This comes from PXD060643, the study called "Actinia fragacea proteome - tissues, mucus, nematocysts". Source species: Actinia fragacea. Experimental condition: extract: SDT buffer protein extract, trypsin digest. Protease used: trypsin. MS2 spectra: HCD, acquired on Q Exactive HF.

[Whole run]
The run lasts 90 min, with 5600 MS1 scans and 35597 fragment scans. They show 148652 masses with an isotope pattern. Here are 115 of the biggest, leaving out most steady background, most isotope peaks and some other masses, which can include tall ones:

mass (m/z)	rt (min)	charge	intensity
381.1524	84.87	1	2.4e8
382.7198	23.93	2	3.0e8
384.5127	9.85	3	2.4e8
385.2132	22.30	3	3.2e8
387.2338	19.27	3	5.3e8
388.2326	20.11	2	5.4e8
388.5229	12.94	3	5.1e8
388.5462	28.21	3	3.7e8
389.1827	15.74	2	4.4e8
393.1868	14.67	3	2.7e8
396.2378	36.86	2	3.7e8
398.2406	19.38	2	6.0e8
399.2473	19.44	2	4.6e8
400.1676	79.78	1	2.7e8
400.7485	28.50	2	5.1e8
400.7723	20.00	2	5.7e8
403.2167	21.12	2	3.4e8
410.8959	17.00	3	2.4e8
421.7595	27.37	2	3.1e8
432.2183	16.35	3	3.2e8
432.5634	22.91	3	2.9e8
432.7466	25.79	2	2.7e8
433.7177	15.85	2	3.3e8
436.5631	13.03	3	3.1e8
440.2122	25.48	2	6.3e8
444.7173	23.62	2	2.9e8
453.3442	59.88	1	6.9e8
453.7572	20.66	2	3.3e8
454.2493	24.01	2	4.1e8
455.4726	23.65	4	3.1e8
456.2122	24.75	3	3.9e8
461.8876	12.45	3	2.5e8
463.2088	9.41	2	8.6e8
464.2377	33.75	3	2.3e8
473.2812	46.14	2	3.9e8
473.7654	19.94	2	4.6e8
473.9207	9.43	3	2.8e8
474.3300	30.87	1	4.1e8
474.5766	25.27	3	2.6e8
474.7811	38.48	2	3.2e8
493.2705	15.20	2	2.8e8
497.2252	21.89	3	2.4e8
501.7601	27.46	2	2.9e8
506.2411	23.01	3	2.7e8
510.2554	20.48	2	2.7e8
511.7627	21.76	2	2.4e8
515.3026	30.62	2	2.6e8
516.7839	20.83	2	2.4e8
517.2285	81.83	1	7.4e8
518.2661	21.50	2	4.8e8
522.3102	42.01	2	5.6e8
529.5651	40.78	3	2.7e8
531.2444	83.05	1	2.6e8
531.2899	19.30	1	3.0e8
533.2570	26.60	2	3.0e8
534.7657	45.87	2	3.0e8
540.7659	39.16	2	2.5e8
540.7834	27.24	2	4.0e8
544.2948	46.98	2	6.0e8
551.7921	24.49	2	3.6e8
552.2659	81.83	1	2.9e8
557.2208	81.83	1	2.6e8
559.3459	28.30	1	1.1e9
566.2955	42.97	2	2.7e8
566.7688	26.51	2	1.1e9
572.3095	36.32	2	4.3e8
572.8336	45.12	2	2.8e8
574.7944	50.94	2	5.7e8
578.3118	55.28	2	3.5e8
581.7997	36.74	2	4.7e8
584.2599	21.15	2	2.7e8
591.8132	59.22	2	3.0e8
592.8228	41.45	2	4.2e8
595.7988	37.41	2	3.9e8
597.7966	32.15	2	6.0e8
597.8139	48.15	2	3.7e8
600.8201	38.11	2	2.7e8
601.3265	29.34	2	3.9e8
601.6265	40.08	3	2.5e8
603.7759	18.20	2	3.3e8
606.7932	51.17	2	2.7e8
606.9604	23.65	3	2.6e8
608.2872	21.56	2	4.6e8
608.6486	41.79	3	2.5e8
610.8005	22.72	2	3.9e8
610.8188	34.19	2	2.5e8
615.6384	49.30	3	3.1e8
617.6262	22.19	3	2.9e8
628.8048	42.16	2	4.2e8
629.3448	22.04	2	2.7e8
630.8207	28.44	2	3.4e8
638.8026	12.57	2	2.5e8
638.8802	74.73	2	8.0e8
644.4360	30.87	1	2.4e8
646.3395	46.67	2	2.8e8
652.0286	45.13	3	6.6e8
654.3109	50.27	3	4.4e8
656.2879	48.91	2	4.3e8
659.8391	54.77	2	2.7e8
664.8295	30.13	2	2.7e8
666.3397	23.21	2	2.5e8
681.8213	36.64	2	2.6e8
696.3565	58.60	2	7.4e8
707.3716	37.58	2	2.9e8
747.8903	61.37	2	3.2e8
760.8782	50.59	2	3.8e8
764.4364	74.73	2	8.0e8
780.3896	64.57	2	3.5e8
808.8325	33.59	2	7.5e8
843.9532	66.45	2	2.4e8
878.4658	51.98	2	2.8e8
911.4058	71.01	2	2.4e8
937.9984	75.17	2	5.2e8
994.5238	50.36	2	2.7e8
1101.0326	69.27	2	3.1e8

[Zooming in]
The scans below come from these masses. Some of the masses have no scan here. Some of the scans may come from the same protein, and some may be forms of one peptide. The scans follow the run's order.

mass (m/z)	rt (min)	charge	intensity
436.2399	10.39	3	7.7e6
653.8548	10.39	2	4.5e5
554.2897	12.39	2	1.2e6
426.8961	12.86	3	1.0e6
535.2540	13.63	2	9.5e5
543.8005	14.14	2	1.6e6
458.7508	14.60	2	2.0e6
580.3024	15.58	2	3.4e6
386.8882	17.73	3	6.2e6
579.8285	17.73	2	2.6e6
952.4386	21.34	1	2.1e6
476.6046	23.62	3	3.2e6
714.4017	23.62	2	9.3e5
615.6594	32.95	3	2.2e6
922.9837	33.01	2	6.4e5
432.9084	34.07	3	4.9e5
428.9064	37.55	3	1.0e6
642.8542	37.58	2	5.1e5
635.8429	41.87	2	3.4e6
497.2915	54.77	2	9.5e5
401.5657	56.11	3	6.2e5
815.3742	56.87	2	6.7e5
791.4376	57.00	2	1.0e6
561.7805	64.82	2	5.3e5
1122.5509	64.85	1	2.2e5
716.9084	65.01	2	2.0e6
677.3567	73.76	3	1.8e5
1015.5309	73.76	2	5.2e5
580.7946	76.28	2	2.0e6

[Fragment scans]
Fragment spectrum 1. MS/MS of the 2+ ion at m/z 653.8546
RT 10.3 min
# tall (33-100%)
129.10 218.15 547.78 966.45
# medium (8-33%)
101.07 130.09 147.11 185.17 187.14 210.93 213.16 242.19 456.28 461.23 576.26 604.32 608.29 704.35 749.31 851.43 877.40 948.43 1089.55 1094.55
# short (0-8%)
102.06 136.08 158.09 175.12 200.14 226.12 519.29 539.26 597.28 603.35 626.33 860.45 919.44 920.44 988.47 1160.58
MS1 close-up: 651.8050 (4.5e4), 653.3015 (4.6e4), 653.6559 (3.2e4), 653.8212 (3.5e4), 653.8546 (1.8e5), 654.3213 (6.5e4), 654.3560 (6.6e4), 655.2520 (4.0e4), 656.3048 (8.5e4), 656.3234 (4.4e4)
Assignment: VLKDFKDQDAK
Assignment confidence: confident, 99%
Lower-ranked matches: none in contention
From: Adenylyl cyclase-associated protein 1-like isoform X1 (LOC116295482, A0A6P8HUW0, Actinia tenebrosa)
Fragment assignments: imm Q = 101.07 | y1-18 = 129.10 | y1-17 = 130.09 | y1 = 147.11 | a2 = 185.17 | y2-18 = 200.14 | b2 = 213.16 | y2 = 218.15 | LK internal = 242.19 | b4 = 456.28 | y4 = 461.23 | KDFK internal = 519.29 | y9-17^2 = 539.26 | y9^2 = 547.78 | y5 = 576.26 | b5 = 603.35 | y10^2 = 604.32 | y6 = 704.35 | y7 = 851.43 | y8-18 = 948.43 | y8 = 966.45 | b9 = 1089.55 | y9 = 1094.55 | b10 = 1160.58

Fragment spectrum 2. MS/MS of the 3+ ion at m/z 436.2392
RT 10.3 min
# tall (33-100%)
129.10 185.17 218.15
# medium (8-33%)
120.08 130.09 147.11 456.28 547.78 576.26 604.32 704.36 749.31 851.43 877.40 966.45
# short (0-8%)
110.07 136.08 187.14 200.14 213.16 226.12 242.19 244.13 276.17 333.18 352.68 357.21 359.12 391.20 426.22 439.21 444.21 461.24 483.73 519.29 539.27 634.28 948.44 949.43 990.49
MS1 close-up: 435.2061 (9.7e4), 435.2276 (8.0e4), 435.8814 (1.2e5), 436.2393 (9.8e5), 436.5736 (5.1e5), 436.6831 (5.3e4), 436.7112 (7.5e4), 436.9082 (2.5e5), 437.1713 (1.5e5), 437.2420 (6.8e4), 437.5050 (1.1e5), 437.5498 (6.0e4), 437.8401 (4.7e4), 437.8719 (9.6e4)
The same neutral mass as scan 1, at another charge and at about the same time. The peaks in common include scan 1's y2, y4, y5, y6, y7, y8, y9^2 and y10^2.
Assignment: VLKDFKDQDAK
Assignment confidence: confident, 99%
Lower-ranked matches: none in contention
From: Adenylyl cyclase-associated protein 1-like isoform X1 (LOC116295482, A0A6P8HUW0, Actinia tenebrosa)
Fragment assignments: imm F = 120.08 | y1-18 = 129.10 | y1-17 = 130.09 | y1 = 147.11 | a2 = 185.17 | y2-18 = 200.14 | b2 = 213.16 | y2 = 218.15 | LK internal = 242.19 | KD internal = 244.13 | FK internal = 276.17 | y3 = 333.18 | y6^2 = 352.68 | LKD internal = 357.21 | DQD internal = 359.12 | KDF internal = 391.20 | y7^2 = 426.22 | y4-17 = 444.21 | b4 = 456.28 | y4 = 461.24 | y8^2 = 483.73 | KDFK internal = 519.29 | y9-17^2 = 539.27 | y9^2 = 547.78 | y5 = 576.26 | y10^2 = 604.32 | y6 = 704.36 | y7 = 851.43 | y8-18 = 948.44 | y8-17 = 949.43 | y8 = 966.45

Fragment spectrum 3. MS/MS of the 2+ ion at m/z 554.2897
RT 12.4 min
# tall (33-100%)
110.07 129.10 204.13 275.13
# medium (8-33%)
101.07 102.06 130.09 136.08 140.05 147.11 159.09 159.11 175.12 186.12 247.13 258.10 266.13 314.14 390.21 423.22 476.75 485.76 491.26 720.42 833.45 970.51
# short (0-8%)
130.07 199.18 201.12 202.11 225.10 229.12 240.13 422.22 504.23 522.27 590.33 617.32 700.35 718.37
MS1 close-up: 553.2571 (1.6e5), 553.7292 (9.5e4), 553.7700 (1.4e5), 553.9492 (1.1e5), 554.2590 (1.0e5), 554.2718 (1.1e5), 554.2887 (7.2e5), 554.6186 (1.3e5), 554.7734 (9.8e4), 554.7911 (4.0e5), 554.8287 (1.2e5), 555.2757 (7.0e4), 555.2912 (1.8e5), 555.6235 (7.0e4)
Assignment: HHSAALTWGK
Assignment confidence: confident, 99%
Lower-ranked matches: none in contention
From: Adenylyl cyclase-associated protein 1-like isoform X1 (LOC116295482, A0A6P8HUW0, Actinia tenebrosa)
Fragment assignments: imm H = 110.07 | y1-18 = 129.10 | y1-17 = 130.09 | y1 = 147.11 | imm W = 159.09 | y2-18 = 186.12 | y2 = 204.13 | HS internal = 225.10 | a2 = 247.13 | b2 = 275.13 | y3 = 390.21 | y9-18^2 = 476.75 | y9^2 = 485.76 | y4 = 491.26 | b5 = 504.23 | b6 = 617.32 | b7-18 = 700.35 | y8 = 833.45 | y9 = 970.51

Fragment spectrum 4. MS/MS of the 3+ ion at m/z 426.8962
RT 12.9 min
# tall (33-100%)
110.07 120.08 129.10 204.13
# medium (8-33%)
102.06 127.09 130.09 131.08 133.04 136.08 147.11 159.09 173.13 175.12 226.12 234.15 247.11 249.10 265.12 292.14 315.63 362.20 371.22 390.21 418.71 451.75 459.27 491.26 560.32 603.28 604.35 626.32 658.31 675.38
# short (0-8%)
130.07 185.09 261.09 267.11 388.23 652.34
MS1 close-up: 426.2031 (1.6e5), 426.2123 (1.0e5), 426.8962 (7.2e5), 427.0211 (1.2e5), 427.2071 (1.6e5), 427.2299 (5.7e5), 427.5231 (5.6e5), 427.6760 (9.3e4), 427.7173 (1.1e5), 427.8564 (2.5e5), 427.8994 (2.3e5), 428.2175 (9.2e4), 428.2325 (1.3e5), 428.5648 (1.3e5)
Relative to scan 3, the neutral mass is about 171.10 Da heavier. Shared peaks include that scan's y1, y2, y3 and y4.
Assignment: [+43.0058]-KHHSAALTWGK
Assignment confidence: fairly confident, 85%
Lower-ranked matches: none in contention
From: Adenylyl cyclase-associated protein 1-like isoform X1 (LOC116295482, A0A6P8HUW0, Actinia tenebrosa)
Fragment assignments: imm H = 110.07 | y1-18 = 129.10 | y1-17 = 130.09 | y1 = 147.11 | imm W = 159.09 | y2 = 204.13 | b2-17 = 292.14 | y3 = 390.21 | y4 = 491.26 | y5 = 604.35 | b6-17 = 658.31 | y6 = 675.38

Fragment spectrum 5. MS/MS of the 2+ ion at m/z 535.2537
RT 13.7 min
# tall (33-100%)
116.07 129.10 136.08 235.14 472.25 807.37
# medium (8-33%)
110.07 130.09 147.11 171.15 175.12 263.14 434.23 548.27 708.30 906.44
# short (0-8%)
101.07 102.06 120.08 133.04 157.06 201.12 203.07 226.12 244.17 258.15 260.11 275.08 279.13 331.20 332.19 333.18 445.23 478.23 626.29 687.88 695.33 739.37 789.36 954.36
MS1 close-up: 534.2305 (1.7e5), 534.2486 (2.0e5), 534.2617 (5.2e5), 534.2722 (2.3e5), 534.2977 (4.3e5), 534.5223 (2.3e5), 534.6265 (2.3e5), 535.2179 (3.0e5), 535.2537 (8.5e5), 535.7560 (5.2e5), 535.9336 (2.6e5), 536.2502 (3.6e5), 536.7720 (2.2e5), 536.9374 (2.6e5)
Assignment: YVVC[+57.0215]NTGEK
Assignment confidence: confident, 99%
Lower-ranked matches: none in contention
From: Calmodulin-A-like (LOC116302053, A0A6P8IK73, Actinia tenebrosa)
Fragment assignments: imm E = 102.06 | y1-18 = 129.10 | y1-17 = 130.09 | imm C(cam) = 133.04 | imm Y = 136.08 | y1 = 147.11 | a2 = 235.14 | y2-18 = 258.15 | VC[+57.0215] internal = 260.11 | b2 = 263.14 | C[+57.0215]N internal = 275.08 | y3 = 333.18 | y4 = 434.23 | y5 = 548.27 | y6 = 708.30 | y7-18 = 789.36 | y7 = 807.37 | y8 = 906.44

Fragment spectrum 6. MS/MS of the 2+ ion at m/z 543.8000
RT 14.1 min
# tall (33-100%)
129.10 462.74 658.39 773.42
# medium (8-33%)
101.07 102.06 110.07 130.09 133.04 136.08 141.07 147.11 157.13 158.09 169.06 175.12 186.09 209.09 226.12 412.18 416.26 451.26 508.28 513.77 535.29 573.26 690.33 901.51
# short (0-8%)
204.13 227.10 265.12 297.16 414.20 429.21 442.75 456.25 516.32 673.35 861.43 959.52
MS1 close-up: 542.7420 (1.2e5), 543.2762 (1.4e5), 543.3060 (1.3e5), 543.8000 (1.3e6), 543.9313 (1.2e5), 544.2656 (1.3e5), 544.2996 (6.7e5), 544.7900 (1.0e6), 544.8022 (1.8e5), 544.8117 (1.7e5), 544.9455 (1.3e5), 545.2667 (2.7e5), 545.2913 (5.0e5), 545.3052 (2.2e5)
Assignment: ANKDLEQLR
Assignment confidence: confident, 98%
Lower-ranked matches: none in contention
From: Protein phosphatase 1 regulatory subunit 12B-like (LOC116303721, A0A6P8IQ22, Actinia tenebrosa)
Fragment assignments: imm Q = 101.07 | imm E = 102.06 | a2 = 158.09 | b2-17 = 169.06 | y1 = 175.12 | b2 = 186.09 | b3-17 = 297.16 | b4-17 = 412.18 | y3 = 416.26 | b4 = 429.21 | y7-17^2 = 442.75 | y7^2 = 451.26 | y8^2 = 508.28 | precursor-17^2 = 535.29 | y5 = 658.39 | y6 = 773.42 | y7 = 901.51

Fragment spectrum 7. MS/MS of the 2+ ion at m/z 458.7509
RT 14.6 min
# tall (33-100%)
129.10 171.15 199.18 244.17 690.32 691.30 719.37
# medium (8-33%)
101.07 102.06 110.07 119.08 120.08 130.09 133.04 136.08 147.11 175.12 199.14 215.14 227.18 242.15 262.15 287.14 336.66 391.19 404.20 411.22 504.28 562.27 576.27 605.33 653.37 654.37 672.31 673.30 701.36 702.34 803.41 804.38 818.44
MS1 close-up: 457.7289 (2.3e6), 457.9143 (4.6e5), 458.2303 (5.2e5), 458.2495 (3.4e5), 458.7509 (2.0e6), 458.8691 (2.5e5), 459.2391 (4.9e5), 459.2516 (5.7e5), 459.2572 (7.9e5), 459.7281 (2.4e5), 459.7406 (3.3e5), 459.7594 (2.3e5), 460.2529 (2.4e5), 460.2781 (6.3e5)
Assignment: LLQSAC[+57.0215]PK
Assignment confidence: fairly confident, 95%
Lower-ranked matches: none in contention
From: Proline and serine-rich protein 1-like (LOC116294543, A0A6P8HS84, Actinia tenebrosa)
Fragment assignments: imm Q = 101.07 | y1-18 = 129.10 | y1-17 = 130.09 | imm C(cam) = 133.04 | y1 = 147.11 | a2 = 199.18 | b2 = 227.18 | y2 = 244.17 | QSA internal = 287.14 | y6-18^2 = 336.66 | y3 = 404.20 | y5 = 562.27 | y6-18 = 672.31 | y6-17 = 673.30 | y6 = 690.32 | y7 = 803.41

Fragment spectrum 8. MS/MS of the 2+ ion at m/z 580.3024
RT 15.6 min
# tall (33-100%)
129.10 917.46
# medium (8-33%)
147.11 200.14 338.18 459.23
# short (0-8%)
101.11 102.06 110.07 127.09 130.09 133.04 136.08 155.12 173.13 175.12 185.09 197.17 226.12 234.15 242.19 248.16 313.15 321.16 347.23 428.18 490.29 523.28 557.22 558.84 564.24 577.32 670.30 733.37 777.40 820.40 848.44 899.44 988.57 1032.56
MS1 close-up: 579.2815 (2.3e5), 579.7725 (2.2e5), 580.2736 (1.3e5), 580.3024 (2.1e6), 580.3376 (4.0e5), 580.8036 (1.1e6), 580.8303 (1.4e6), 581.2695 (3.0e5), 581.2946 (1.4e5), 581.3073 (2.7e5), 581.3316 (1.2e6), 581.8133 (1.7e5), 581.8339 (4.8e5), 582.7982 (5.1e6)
Assignment: [+43.0058]-AKPSQDELTK
Assignment confidence: fairly confident, 90%
Lower-ranked matches: none in contention
From: Adenylyl cyclase-associated protein 1-like isoform X1 (LOC116295482, A0A6P8HUW0, Actinia tenebrosa)
Fragment assignments: imm K = 101.11 | imm E = 102.06 | y1-18 = 129.10 | y1-17 = 130.09 | y1 = 147.11 | b2-17 = 226.12 | y2 = 248.16 | PSQ internal = 313.15 | PSQD internal = 428.18 | y8^2 = 459.23 | y4 = 490.29 | y9^2 = 523.28 | PSQDE internal = 557.22 | PSQDEL internal = 670.30 | y6 = 733.37 | y7 = 820.40 | y8-18 = 899.44 | y8 = 917.46

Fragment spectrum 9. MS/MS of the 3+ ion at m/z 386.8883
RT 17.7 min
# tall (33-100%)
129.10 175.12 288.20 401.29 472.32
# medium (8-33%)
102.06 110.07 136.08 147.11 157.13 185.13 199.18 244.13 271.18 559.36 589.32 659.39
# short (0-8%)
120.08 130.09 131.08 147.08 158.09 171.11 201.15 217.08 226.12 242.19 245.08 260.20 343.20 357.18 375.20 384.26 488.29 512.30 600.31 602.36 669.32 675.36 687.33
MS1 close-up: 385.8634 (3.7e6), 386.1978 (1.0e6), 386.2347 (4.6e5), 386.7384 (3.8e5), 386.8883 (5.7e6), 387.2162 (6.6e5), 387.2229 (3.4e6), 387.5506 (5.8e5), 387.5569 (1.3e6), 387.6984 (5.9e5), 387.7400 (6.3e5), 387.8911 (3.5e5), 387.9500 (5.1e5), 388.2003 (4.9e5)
Assignment: LKDENSALLR
Assignment confidence: fairly confident, 95%
Lower-ranked matches: none in contention
From: Protein phosphatase 1 regulatory subunit 12B-like (LOC116303721, A0A6P8IQ22, Actinia tenebrosa)
Fragment assignments: imm E = 102.06 | AL-28 internal = 157.13 | y1-17 = 158.09 | y1 = 175.12 | AL internal = 185.13 | y3^2 = 201.15 | DE-28 internal = 217.08 | b2 = 242.19 | KD internal = 244.13 | DE internal = 245.08 | y2-17 = 271.18 | y2 = 288.20 | y3-17 = 384.26 | y3 = 401.29 | y4 = 472.32 | y5 = 559.36 | b5 = 600.31 | b6-18 = 669.32 | b6 = 687.33

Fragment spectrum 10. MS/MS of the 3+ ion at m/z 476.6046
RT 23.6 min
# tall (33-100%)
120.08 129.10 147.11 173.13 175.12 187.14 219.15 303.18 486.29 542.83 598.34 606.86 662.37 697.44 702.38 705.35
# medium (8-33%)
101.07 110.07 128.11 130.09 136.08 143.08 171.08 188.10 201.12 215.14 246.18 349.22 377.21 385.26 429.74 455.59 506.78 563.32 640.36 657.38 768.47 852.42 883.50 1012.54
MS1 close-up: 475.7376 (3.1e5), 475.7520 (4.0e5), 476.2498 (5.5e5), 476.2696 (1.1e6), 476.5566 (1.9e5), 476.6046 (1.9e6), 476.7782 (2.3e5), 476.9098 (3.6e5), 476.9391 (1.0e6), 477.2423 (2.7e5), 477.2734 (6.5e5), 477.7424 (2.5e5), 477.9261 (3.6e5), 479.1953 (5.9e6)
Assignment: NTQLLRPVETTR
Assignment confidence: confident, 99%
Lower-ranked matches: none in contention
From: ADAM 17-like protease isoform X1 (LOC116292316, A0A6P8HGC5, Actinia tenebrosa)
Fragment assignments: imm Q = 101.07 | y1 = 175.12 | a2 = 188.10 | y3 = 377.21 | y7^2 = 429.74 | y8^2 = 486.29 | y9^2 = 542.83 | y10-17^2 = 598.34 | y10^2 = 606.86 | y11^2 = 657.38 | y6 = 702.38

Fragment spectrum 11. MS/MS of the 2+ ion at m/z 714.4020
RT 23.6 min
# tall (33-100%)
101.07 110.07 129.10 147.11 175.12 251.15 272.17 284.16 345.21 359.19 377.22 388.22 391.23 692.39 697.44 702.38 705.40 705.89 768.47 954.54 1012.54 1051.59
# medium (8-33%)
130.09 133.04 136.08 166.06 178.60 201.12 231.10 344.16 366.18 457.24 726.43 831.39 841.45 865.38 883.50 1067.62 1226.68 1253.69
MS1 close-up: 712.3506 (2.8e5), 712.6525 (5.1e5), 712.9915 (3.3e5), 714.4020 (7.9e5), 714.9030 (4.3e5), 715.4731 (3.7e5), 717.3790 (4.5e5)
Same neutral mass as scan 10, in a different charge state and at about the same time. The peaks in common include scan 10's y1, y3 and y6.
Assignment: NTQLLRPVETTR
Assignment confidence: fairly confident, 90%
Lower-ranked matches: none in contention
From: ADAM 17-like protease isoform X1 (LOC116292316, A0A6P8HGC5, Actinia tenebrosa)
Fragment assignments: imm Q = 101.07 | y1 = 175.12 | b3 = 344.16 | y3 = 377.22 | b4 = 457.24 | y6 = 702.38 | precursor-18^2 = 705.40 | precursor-17^2 = 705.89 | b6 = 726.43 | y7-17 = 841.45 | y8-17 = 954.54 | b9 = 1051.59 | y9-17 = 1067.62 | b11 = 1253.69

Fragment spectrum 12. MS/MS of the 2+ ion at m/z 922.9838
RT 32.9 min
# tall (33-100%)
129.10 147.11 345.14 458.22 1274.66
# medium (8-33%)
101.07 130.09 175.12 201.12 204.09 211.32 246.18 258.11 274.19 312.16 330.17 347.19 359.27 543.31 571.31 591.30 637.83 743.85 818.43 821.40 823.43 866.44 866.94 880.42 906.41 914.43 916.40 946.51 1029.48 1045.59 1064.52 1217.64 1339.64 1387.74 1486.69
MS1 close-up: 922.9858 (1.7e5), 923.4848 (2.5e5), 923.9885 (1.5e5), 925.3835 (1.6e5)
Assignment: ISEQIGGDVKEQSDLVK
Assignment confidence: confident, 99%
Lower-ranked matches: none in contention
From: Adenylyl cyclase-associated protein 1-like isoform X1 (LOC116295482, A0A6P8HUW0, Actinia tenebrosa)
Fragment assignments: imm Q = 101.07 | y1-18 = 129.10 | y1-17 = 130.09 | y1 = 147.11 | b2 = 201.12 | y2 = 246.18 | EQ internal = 258.11 | b3-18 = 312.16 | b3 = 330.17 | SEQ internal = 345.14 | y3 = 359.27 | b4 = 458.22 | y5-18 = 543.31 | b5 = 571.31 | y12^2 = 637.83 | b14^2 = 743.85 | y7 = 818.43 | y16^2 = 866.44 | y16^2 M+1 = 866.94 | y8 = 946.51 | y9 = 1045.59 | y11 = 1217.64 | y12 = 1274.66 | y13 = 1387.74 | b14 = 1486.69

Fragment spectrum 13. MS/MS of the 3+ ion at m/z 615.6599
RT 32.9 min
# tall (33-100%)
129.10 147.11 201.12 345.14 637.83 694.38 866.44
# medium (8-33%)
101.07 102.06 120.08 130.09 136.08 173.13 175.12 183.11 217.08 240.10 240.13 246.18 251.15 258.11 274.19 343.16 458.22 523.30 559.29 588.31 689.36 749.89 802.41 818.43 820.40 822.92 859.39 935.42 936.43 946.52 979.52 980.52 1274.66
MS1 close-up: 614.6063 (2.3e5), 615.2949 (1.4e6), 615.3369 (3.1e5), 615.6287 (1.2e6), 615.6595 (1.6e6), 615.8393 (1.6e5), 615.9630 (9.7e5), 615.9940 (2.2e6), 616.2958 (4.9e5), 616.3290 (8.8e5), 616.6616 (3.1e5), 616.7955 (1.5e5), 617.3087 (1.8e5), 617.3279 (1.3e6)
Same neutral mass as scan 12, at another charge and at about the same time. The peaks in common include that scan's b4, y1, y2, y7, y8, y12, y12^2 and y16^2.
Assignment: ISEQIGGDVKEQSDLVK
Assignment confidence: confident, 99%
Lower-ranked matches: none in contention
From: Adenylyl cyclase-associated protein 1-like isoform X1 (LOC116295482, A0A6P8HUW0, Actinia tenebrosa)
Fragment assignments: imm Q = 101.07 | imm E = 102.06 | y1-18 = 129.10 | y1-17 = 130.09 | y1 = 147.11 | a2 = 173.13 | b2-18 = 183.11 | b2 = 201.12 | SE internal = 217.08 | EQ-18 internal = 240.10 | y2 = 246.18 | EQ internal = 258.11 | IGGD internal = 343.16 | SEQ internal = 345.14 | b4 = 458.22 | y9^2 = 523.30 | y12^2 = 637.83 | y13^2 = 694.38 | y14-17^2 = 749.89 | y7 = 818.43 | y15^2 = 822.92 | y16^2 = 866.44 | y8 = 946.52 | y12 = 1274.66

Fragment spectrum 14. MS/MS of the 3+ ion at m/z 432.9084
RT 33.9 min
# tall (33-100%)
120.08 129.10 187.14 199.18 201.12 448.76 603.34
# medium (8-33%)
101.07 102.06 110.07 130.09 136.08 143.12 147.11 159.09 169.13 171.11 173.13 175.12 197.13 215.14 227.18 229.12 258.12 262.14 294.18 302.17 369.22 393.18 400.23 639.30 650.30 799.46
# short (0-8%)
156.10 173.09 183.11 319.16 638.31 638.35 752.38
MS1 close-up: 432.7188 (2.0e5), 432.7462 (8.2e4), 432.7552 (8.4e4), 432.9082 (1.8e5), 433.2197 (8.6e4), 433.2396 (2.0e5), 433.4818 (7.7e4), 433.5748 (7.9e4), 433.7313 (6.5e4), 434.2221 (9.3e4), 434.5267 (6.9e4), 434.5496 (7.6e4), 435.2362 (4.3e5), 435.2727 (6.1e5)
Assignment: DIATPPVPHPPR
Assignment confidence: confident, 99%
Lower-ranked matches: none in contention
From: Arachidonate 5-lipoxygenase-like (LOC116296880, A0A6P8I827, Actinia tenebrosa)
Fragment assignments: imm H = 110.07 | PV-28 internal = 169.13 | AT internal = 173.09 | y1 = 175.12 | PV internal = 197.13 | a2 = 201.12 | b2 = 229.12 | PPV internal = 294.18 | y5^2 = 302.17 | y3 = 369.22 | y7^2 = 400.23 | y8^2 = 448.76 | y5 = 603.34 | y7 = 799.46

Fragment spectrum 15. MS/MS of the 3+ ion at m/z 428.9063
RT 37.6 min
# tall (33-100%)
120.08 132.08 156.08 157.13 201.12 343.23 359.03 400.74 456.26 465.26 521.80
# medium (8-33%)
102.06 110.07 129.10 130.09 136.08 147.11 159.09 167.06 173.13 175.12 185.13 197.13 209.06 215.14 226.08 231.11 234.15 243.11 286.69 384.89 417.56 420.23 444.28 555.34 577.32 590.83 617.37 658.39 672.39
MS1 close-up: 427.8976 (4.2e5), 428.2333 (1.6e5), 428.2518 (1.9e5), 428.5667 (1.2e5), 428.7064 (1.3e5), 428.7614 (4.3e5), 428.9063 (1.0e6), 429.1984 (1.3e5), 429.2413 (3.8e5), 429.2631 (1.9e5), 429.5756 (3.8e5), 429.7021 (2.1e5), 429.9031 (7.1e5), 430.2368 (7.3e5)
Assignment: NQLEDLAGLRR
Assignment confidence: confident, 99%
Lower-ranked matches: none in contention
From: General vesicular transport factor p115-like (LOC116292308, A0A6P8HRX1, Actinia tenebrosa)
Fragment assignments: imm E = 102.06 | y1 = 175.12 | b2-17 = 226.08 | b2 = 243.11 | y5^2 = 286.69 | y6^2 = 343.23 | y7^2 = 400.74 | y8-18^2 = 456.26 | y8^2 = 465.26 | y9^2 = 521.80 | y5-17 = 555.34 | y10-17^2 = 577.32

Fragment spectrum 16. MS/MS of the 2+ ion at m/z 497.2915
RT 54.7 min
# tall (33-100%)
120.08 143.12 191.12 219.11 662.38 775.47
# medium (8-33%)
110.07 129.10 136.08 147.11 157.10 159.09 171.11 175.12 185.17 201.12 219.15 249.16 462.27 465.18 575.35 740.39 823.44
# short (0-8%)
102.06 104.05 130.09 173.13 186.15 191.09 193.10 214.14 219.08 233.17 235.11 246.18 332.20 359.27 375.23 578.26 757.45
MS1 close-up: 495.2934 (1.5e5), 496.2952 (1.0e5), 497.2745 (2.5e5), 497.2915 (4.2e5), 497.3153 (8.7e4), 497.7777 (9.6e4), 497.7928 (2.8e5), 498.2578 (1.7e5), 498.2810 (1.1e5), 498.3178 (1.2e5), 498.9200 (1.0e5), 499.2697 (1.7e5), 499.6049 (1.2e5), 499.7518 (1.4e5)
Assignment: AFISLSSLR
Assignment confidence: confident, 99%
Lower-ranked matches: none in contention
From: Arachidonate 5-lipoxygenase-like (LOC116296880, A0A6P8I827, Actinia tenebrosa)
Fragment assignments: imm F = 120.08 | IS-28 internal = 173.13 | y1 = 175.12 | a2 = 191.12 | IS internal = 201.12 | b2 = 219.11 | b3 = 332.20 | y3 = 375.23 | y4 = 462.27 | y5 = 575.35 | y6 = 662.38 | y7-18 = 757.45 | y7 = 775.47

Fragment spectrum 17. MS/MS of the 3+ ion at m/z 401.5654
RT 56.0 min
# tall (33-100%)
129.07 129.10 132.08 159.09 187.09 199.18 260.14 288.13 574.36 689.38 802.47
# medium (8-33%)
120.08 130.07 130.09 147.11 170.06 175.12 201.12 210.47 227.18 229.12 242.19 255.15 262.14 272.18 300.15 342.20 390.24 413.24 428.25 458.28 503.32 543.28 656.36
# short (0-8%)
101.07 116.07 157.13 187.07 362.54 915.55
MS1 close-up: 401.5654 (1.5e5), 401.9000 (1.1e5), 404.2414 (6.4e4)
Assignment: TWLLDALKDK
Assignment confidence: confident, 99%
Lower-ranked matches: none in contention
From: Glucose-6-phosphate isomerase (LOC116289815, A0A6P8HIW4, Actinia tenebrosa)
Fragment assignments: y1-18 = 129.10 | y1-17 = 130.09 | y1 = 147.11 | imm W = 159.09 | DA internal = 187.07 | LL-28 internal = 199.18 | LD-28 internal = 201.12 | LL internal = 227.18 | LD internal = 229.12 | LK internal = 242.19 | a2 = 260.14 | y2 = 262.14 | b2 = 288.13 | LDA internal = 300.15 | LLD internal = 342.20 | y3 = 390.24 | LLDA internal = 413.24 | DALK internal = 428.25 | y8^2 = 458.28 | y4 = 503.32 | y5 = 574.36 | y6 = 689.38 | y7 = 802.47 | y8 = 915.55

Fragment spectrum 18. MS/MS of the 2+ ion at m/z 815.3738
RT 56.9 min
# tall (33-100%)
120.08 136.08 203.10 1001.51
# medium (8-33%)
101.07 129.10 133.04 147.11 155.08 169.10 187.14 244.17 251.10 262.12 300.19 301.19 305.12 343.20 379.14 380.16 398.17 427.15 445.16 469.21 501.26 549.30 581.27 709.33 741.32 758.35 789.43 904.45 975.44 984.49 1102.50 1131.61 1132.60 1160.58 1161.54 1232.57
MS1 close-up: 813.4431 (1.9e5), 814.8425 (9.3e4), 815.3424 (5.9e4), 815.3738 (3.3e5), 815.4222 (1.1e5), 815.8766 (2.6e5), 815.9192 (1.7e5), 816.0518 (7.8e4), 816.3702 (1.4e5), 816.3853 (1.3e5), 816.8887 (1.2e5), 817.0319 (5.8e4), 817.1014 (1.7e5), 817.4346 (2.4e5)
Assignment: YSFAC[+57.0215]PN[+0.9840]GLNFNPK
Assignment confidence: fairly confident, 95%
Lower-ranked matches: none in contention
From: chitinase (LOC116307000, A0A6P8J0J2, Actinia tenebrosa)
Fragment assignments: imm F = 120.08 | y1-18 = 129.10 | imm C(cam) = 133.04 | imm Y = 136.08 | y1 = 147.11 | y2 = 244.17 | b2 = 251.10 | NF internal = 262.12 | FAC[+57.0215] internal = 379.14 | b3-18 = 380.16 | b3 = 398.17 | b4 = 469.21 | y9^2 = 501.26 | y10^2 = 581.27 | y7 = 789.43 | y8 = 904.45 | y9-17 = 984.49 | y9 = 1001.51 | y10 = 1161.54 | y11 = 1232.57

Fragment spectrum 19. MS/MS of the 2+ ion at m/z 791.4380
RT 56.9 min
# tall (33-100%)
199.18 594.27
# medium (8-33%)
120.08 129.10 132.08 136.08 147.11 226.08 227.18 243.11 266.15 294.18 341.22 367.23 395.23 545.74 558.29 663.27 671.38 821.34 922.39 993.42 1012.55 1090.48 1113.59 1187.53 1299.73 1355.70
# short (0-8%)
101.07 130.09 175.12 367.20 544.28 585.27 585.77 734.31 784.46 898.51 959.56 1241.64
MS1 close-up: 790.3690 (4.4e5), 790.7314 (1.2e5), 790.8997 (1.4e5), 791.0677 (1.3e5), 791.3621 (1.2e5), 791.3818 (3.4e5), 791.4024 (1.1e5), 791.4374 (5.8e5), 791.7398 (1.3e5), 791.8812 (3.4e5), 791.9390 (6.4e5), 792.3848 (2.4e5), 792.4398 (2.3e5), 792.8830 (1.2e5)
Assignment: LINQTNNILYTFK
Assignment confidence: confident, 99%
Lower-ranked matches: none in contention
From: Programmed cell death protein 10-like (LOC116303032, A0A6P8IPP4, Actinia tenebrosa)
Fragment assignments: imm Q = 101.07 | imm F = 120.08 | y1-18 = 129.10 | y1-17 = 130.09 | imm Y = 136.08 | y1 = 147.11 | a2 = 199.18 | b2 = 227.18 | NQ internal = 243.11 | y2 = 294.18 | b3 = 341.22 | y3 = 395.23 | y4 = 558.29 | y5 = 671.38 | y6 = 784.46 | y7 = 898.51 | y8 = 1012.55 | y9 = 1113.59 | y10 = 1241.64 | y11 = 1355.70

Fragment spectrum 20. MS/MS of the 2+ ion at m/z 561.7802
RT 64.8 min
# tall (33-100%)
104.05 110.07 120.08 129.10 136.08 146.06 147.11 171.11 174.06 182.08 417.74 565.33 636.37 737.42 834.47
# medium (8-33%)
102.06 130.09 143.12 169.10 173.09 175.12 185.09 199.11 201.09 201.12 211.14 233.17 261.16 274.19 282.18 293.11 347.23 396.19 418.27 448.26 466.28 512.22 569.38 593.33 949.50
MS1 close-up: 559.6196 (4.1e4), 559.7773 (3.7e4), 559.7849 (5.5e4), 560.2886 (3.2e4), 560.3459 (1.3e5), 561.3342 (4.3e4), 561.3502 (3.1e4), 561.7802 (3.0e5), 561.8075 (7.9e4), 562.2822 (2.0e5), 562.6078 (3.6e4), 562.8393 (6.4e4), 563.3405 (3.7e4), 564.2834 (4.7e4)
Assignment: [+42.0106]-MDPTAFATVK
Assignment confidence: confident, 99%
Lower-ranked matches: none in contention
From: Proline and serine-rich protein 1-like (LOC116294543, A0A6P8HS84, Actinia tenebrosa)
Fragment assignments: imm M = 104.05 | imm F = 120.08 | y1-18 = 129.10 | y1-17 = 130.09 | a1 = 146.06 | y1 = 147.11 | PT-28 internal = 171.11 | TA internal = 173.09 | b1 = 174.06 | PT internal = 199.11 | TV internal = 201.12 | y3 = 347.23 | y8^2 = 417.74 | y4 = 418.27 | y5 = 565.33 | y6 = 636.37 | y7 = 737.42 | y8 = 834.47 | y9 = 949.50

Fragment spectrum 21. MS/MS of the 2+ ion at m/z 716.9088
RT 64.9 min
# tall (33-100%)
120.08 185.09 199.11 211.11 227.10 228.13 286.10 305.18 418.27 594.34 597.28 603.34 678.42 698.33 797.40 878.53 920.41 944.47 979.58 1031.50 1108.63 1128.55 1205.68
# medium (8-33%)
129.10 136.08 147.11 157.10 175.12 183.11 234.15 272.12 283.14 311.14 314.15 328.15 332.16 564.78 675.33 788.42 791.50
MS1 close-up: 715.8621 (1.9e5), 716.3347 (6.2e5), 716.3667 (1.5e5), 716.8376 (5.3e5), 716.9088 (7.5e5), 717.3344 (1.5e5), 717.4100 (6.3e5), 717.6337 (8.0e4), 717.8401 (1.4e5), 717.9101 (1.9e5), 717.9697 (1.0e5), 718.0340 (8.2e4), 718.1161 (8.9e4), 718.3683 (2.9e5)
Assignment: LNPETSLFIIASK
Assignment confidence: confident, 99%
Lower-ranked matches: none in contention
From: Glucose-6-phosphate isomerase (LOC116289815, A0A6P8HIW4, Actinia tenebrosa)
Fragment assignments: imm F = 120.08 | y1-18 = 129.10 | y1 = 147.11 | PE-28 internal = 199.11 | b2-17 = 211.11 | PE internal = 227.10 | b2 = 228.13 | y2 = 234.15 | y3 = 305.18 | PET internal = 328.15 | y4 = 418.27 | y11-18^2 = 594.34 | y11^2 = 603.34 | PETSLF internal = 675.33 | y6 = 678.42 | y7 = 791.50 | y8 = 878.53 | y9 = 979.58 | y10 = 1108.63 | y11 = 1205.68

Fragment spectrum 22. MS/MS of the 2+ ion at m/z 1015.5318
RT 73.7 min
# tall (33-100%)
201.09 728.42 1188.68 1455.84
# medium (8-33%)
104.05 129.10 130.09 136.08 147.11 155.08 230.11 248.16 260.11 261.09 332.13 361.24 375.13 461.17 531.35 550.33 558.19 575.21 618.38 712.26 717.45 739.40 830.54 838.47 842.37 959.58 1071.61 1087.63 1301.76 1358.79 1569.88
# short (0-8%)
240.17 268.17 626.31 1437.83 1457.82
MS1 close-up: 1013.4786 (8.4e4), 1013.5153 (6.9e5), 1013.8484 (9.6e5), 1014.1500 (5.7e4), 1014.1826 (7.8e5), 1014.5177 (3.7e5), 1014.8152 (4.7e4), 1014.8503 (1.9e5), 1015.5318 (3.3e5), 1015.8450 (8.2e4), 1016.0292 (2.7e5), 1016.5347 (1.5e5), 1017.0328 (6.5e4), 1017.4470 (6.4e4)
Assignment: AEMENPGITQEIVSGILTK
Assignment confidence: confident, 99%
Lower-ranked matches: none in contention
From: Programmed cell death protein 10-like (LOC116303032, A0A6P8IPP4, Actinia tenebrosa)
Fragment assignments: imm M = 104.05 | y1-18 = 129.10 | y1-17 = 130.09 | y1 = 147.11 | PG internal = 155.08 | b2 = 201.09 | TQ internal = 230.11 | y2 = 248.16 | EM internal = 261.09 | PGI internal = 268.17 | b3 = 332.13 | y3 = 361.24 | MEN internal = 375.13 | b4 = 461.17 | y5 = 531.35 | b5-17 = 558.19 | b5 = 575.21 | y6 = 618.38 | PGITQE internal = 626.31 | b7-17 = 712.26 | y7 = 717.45 | y14^2 = 728.42 | y8 = 830.54 | b8 = 842.37 | y9 = 959.58 | y10 = 1087.63 | y11 = 1188.68 | y12 = 1301.76 | y13 = 1358.79 | y14-18 = 1437.83 | y14 = 1455.84 | y15 = 1569.88

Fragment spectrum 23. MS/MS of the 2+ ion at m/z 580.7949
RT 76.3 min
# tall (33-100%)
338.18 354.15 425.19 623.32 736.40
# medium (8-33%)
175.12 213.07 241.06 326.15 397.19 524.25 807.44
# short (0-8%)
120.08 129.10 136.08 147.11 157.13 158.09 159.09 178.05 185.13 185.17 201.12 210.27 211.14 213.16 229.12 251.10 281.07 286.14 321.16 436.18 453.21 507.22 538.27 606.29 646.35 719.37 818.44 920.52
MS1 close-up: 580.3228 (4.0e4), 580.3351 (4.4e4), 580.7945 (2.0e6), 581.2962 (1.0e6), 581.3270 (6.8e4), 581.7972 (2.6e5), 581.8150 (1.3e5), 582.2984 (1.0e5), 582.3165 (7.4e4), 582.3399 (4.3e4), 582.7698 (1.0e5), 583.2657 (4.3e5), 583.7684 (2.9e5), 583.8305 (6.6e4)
Assignment: C[+39.9949]PLALVADYR
Assignment confidence: leaning, 75%
Lower-ranked matches: none in contention
From: ADAM 17-like protease isoform X1 (LOC116292316, A0A6P8HGC5, Actinia tenebrosa), if the peptide is right
Fragment assignments: imm Y = 136.08 | LA-28 internal = 157.13 | y1-17 = 158.09 | y1 = 175.12 | LA internal = 185.13 | LV-28 internal = 185.17 | PL internal = 211.14 | a2 = 213.07 | LV internal = 213.16 | b2 = 241.06 | VAD internal = 286.14 | y2-17 = 321.16 | a3 = 326.15 | y2 = 338.18 | b3 = 354.15 | a4 = 397.19 | b4 = 425.19 | y3-17 = 436.18 | y3 = 453.21 | y4-17 = 507.22 | y4 = 524.25 | b5 = 538.27 | y5-17 = 606.29 | y5 = 623.32 | y6-17 = 719.37 | y6 = 736.40 | y7 = 807.44 | y8 = 920.52

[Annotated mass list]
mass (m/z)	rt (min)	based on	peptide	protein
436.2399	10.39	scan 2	VLKDFKDQDAK	Adenylyl cyclase-associated protein 1-like isoform X1 (A0A6P8HUW0)
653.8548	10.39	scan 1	VLKDFKDQDAK	Adenylyl cyclase-associated protein 1-like isoform X1 (A0A6P8HUW0)
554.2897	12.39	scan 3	HHSAALTWGK	Adenylyl cyclase-associated protein 1-like isoform X1 (A0A6P8HUW0)
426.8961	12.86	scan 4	[+43.0058]-KHHSAALTWGK	Adenylyl cyclase-associated protein 1-like isoform X1 (A0A6P8HUW0)
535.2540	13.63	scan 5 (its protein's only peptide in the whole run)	YVVC[+57.0215]NTGEK	Calmodulin-A-like (A0A6P8IK73) (rests on one peptide)
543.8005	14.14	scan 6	ANKDLEQLR	Protein phosphatase 1 regulatory subunit 12B-like (A0A6P8IQ22)
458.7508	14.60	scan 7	LLQSAC[+57.0215]PK	Proline and serine-rich protein 1-like (A0A6P8HS84)
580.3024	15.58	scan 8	[+43.0058]-AKPSQDELTK	Adenylyl cyclase-associated protein 1-like isoform X1 (A0A6P8HUW0)
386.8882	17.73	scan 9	LKDENSALLR	Protein phosphatase 1 regulatory subunit 12B-like (A0A6P8IQ22)
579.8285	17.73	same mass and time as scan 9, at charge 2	LKDENSALLR	Protein phosphatase 1 regulatory subunit 12B-like (A0A6P8IQ22)
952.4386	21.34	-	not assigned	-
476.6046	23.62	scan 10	NTQLLRPVETTR	ADAM 17-like protease isoform X1 (A0A6P8HGC5)
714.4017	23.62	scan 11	NTQLLRPVETTR	ADAM 17-like protease isoform X1 (A0A6P8HGC5)
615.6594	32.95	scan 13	ISEQIGGDVKEQSDLVK	Adenylyl cyclase-associated protein 1-like isoform X1 (A0A6P8HUW0)
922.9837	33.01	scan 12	ISEQIGGDVKEQSDLVK	Adenylyl cyclase-associated protein 1-like isoform X1 (A0A6P8HUW0)
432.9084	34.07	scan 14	DIATPPVPHPPR	Arachidonate 5-lipoxygenase-like (A0A6P8I827)
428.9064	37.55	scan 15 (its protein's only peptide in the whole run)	NQLEDLAGLRR	General vesicular transport factor p115-like (A0A6P8HRX1) (rests on one peptide)
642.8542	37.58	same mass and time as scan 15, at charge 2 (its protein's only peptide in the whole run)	NQLEDLAGLRR	General vesicular transport factor p115-like (A0A6P8HRX1) (rests on one peptide)
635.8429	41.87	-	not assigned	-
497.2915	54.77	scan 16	AFISLSSLR	Arachidonate 5-lipoxygenase-like (A0A6P8I827)
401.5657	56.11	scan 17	TWLLDALKDK	Glucose-6-phosphate isomerase (A0A6P8HIW4)
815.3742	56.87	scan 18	YSFAC[+57.0215]PN[+0.9840]GLNFNPK	chitinase (A0A6P8J0J2)
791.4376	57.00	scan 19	LINQTNNILYTFK	Programmed cell death protein 10-like (A0A6P8IPP4)
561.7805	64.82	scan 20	[+42.0106]-MDPTAFATVK	Proline and serine-rich protein 1-like (A0A6P8HS84)
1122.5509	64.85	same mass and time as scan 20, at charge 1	[+42.0106]-MDPTAFATVK	Proline and serine-rich protein 1-like (A0A6P8HS84)
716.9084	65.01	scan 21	LNPETSLFIIASK	Glucose-6-phosphate isomerase (A0A6P8HIW4)
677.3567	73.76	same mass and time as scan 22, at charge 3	AEMENPGITQEIVSGILTK	Programmed cell death protein 10-like (A0A6P8IPP4)
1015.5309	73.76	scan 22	AEMENPGITQEIVSGILTK	Programmed cell death protein 10-like (A0A6P8IPP4)
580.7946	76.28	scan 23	C[+39.9949]PLALVADYR (uncertain)	ADAM 17-like protease isoform X1 (A0A6P8HGC5), if the peptide is right

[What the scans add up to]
- Scans 1, 2, 3, 4, 8, 12 and 13: 5 peptides of Adenylyl cyclase-associated protein 1-like isoform X1 (LOC116295482, A0A6P8HUW0, Actinia tenebrosa). These scans cover residues 23-39, 56-65, 130-140 and 161-171 of its 171 residues.
- Scans 6 and 9: 2 peptides of Protein phosphatase 1 regulatory subunit 12B-like (LOC116303721, A0A6P8IQ22, Actinia tenebrosa). These scans cover residues 222-230 and 236-245 of its 255 residues.
- Scans 7 and 20: 2 peptides of Proline and serine-rich protein 1-like (LOC116294543, A0A6P8HS84, Actinia tenebrosa). These scans cover residues 1-10 and 54-61 of its 248 residues.
- Scans 14 and 16: 2 peptides of Arachidonate 5-lipoxygenase-like (LOC116296880, A0A6P8I827, Actinia tenebrosa). These scans cover residues 253-264 and 573-581 of its 645 residues.
- Scans 17 and 21: 2 peptides of Glucose-6-phosphate isomerase (LOC116289815, A0A6P8HIW4, Actinia tenebrosa). These scans cover residues 211-223 and 239-248 of its 565 residues.
- Scans 19 and 22: 2 peptides of Programmed cell death protein 10-like (LOC116303032, A0A6P8IPP4, Actinia tenebrosa). These scans cover residues 47-65 and 198-210 of its 215 residues.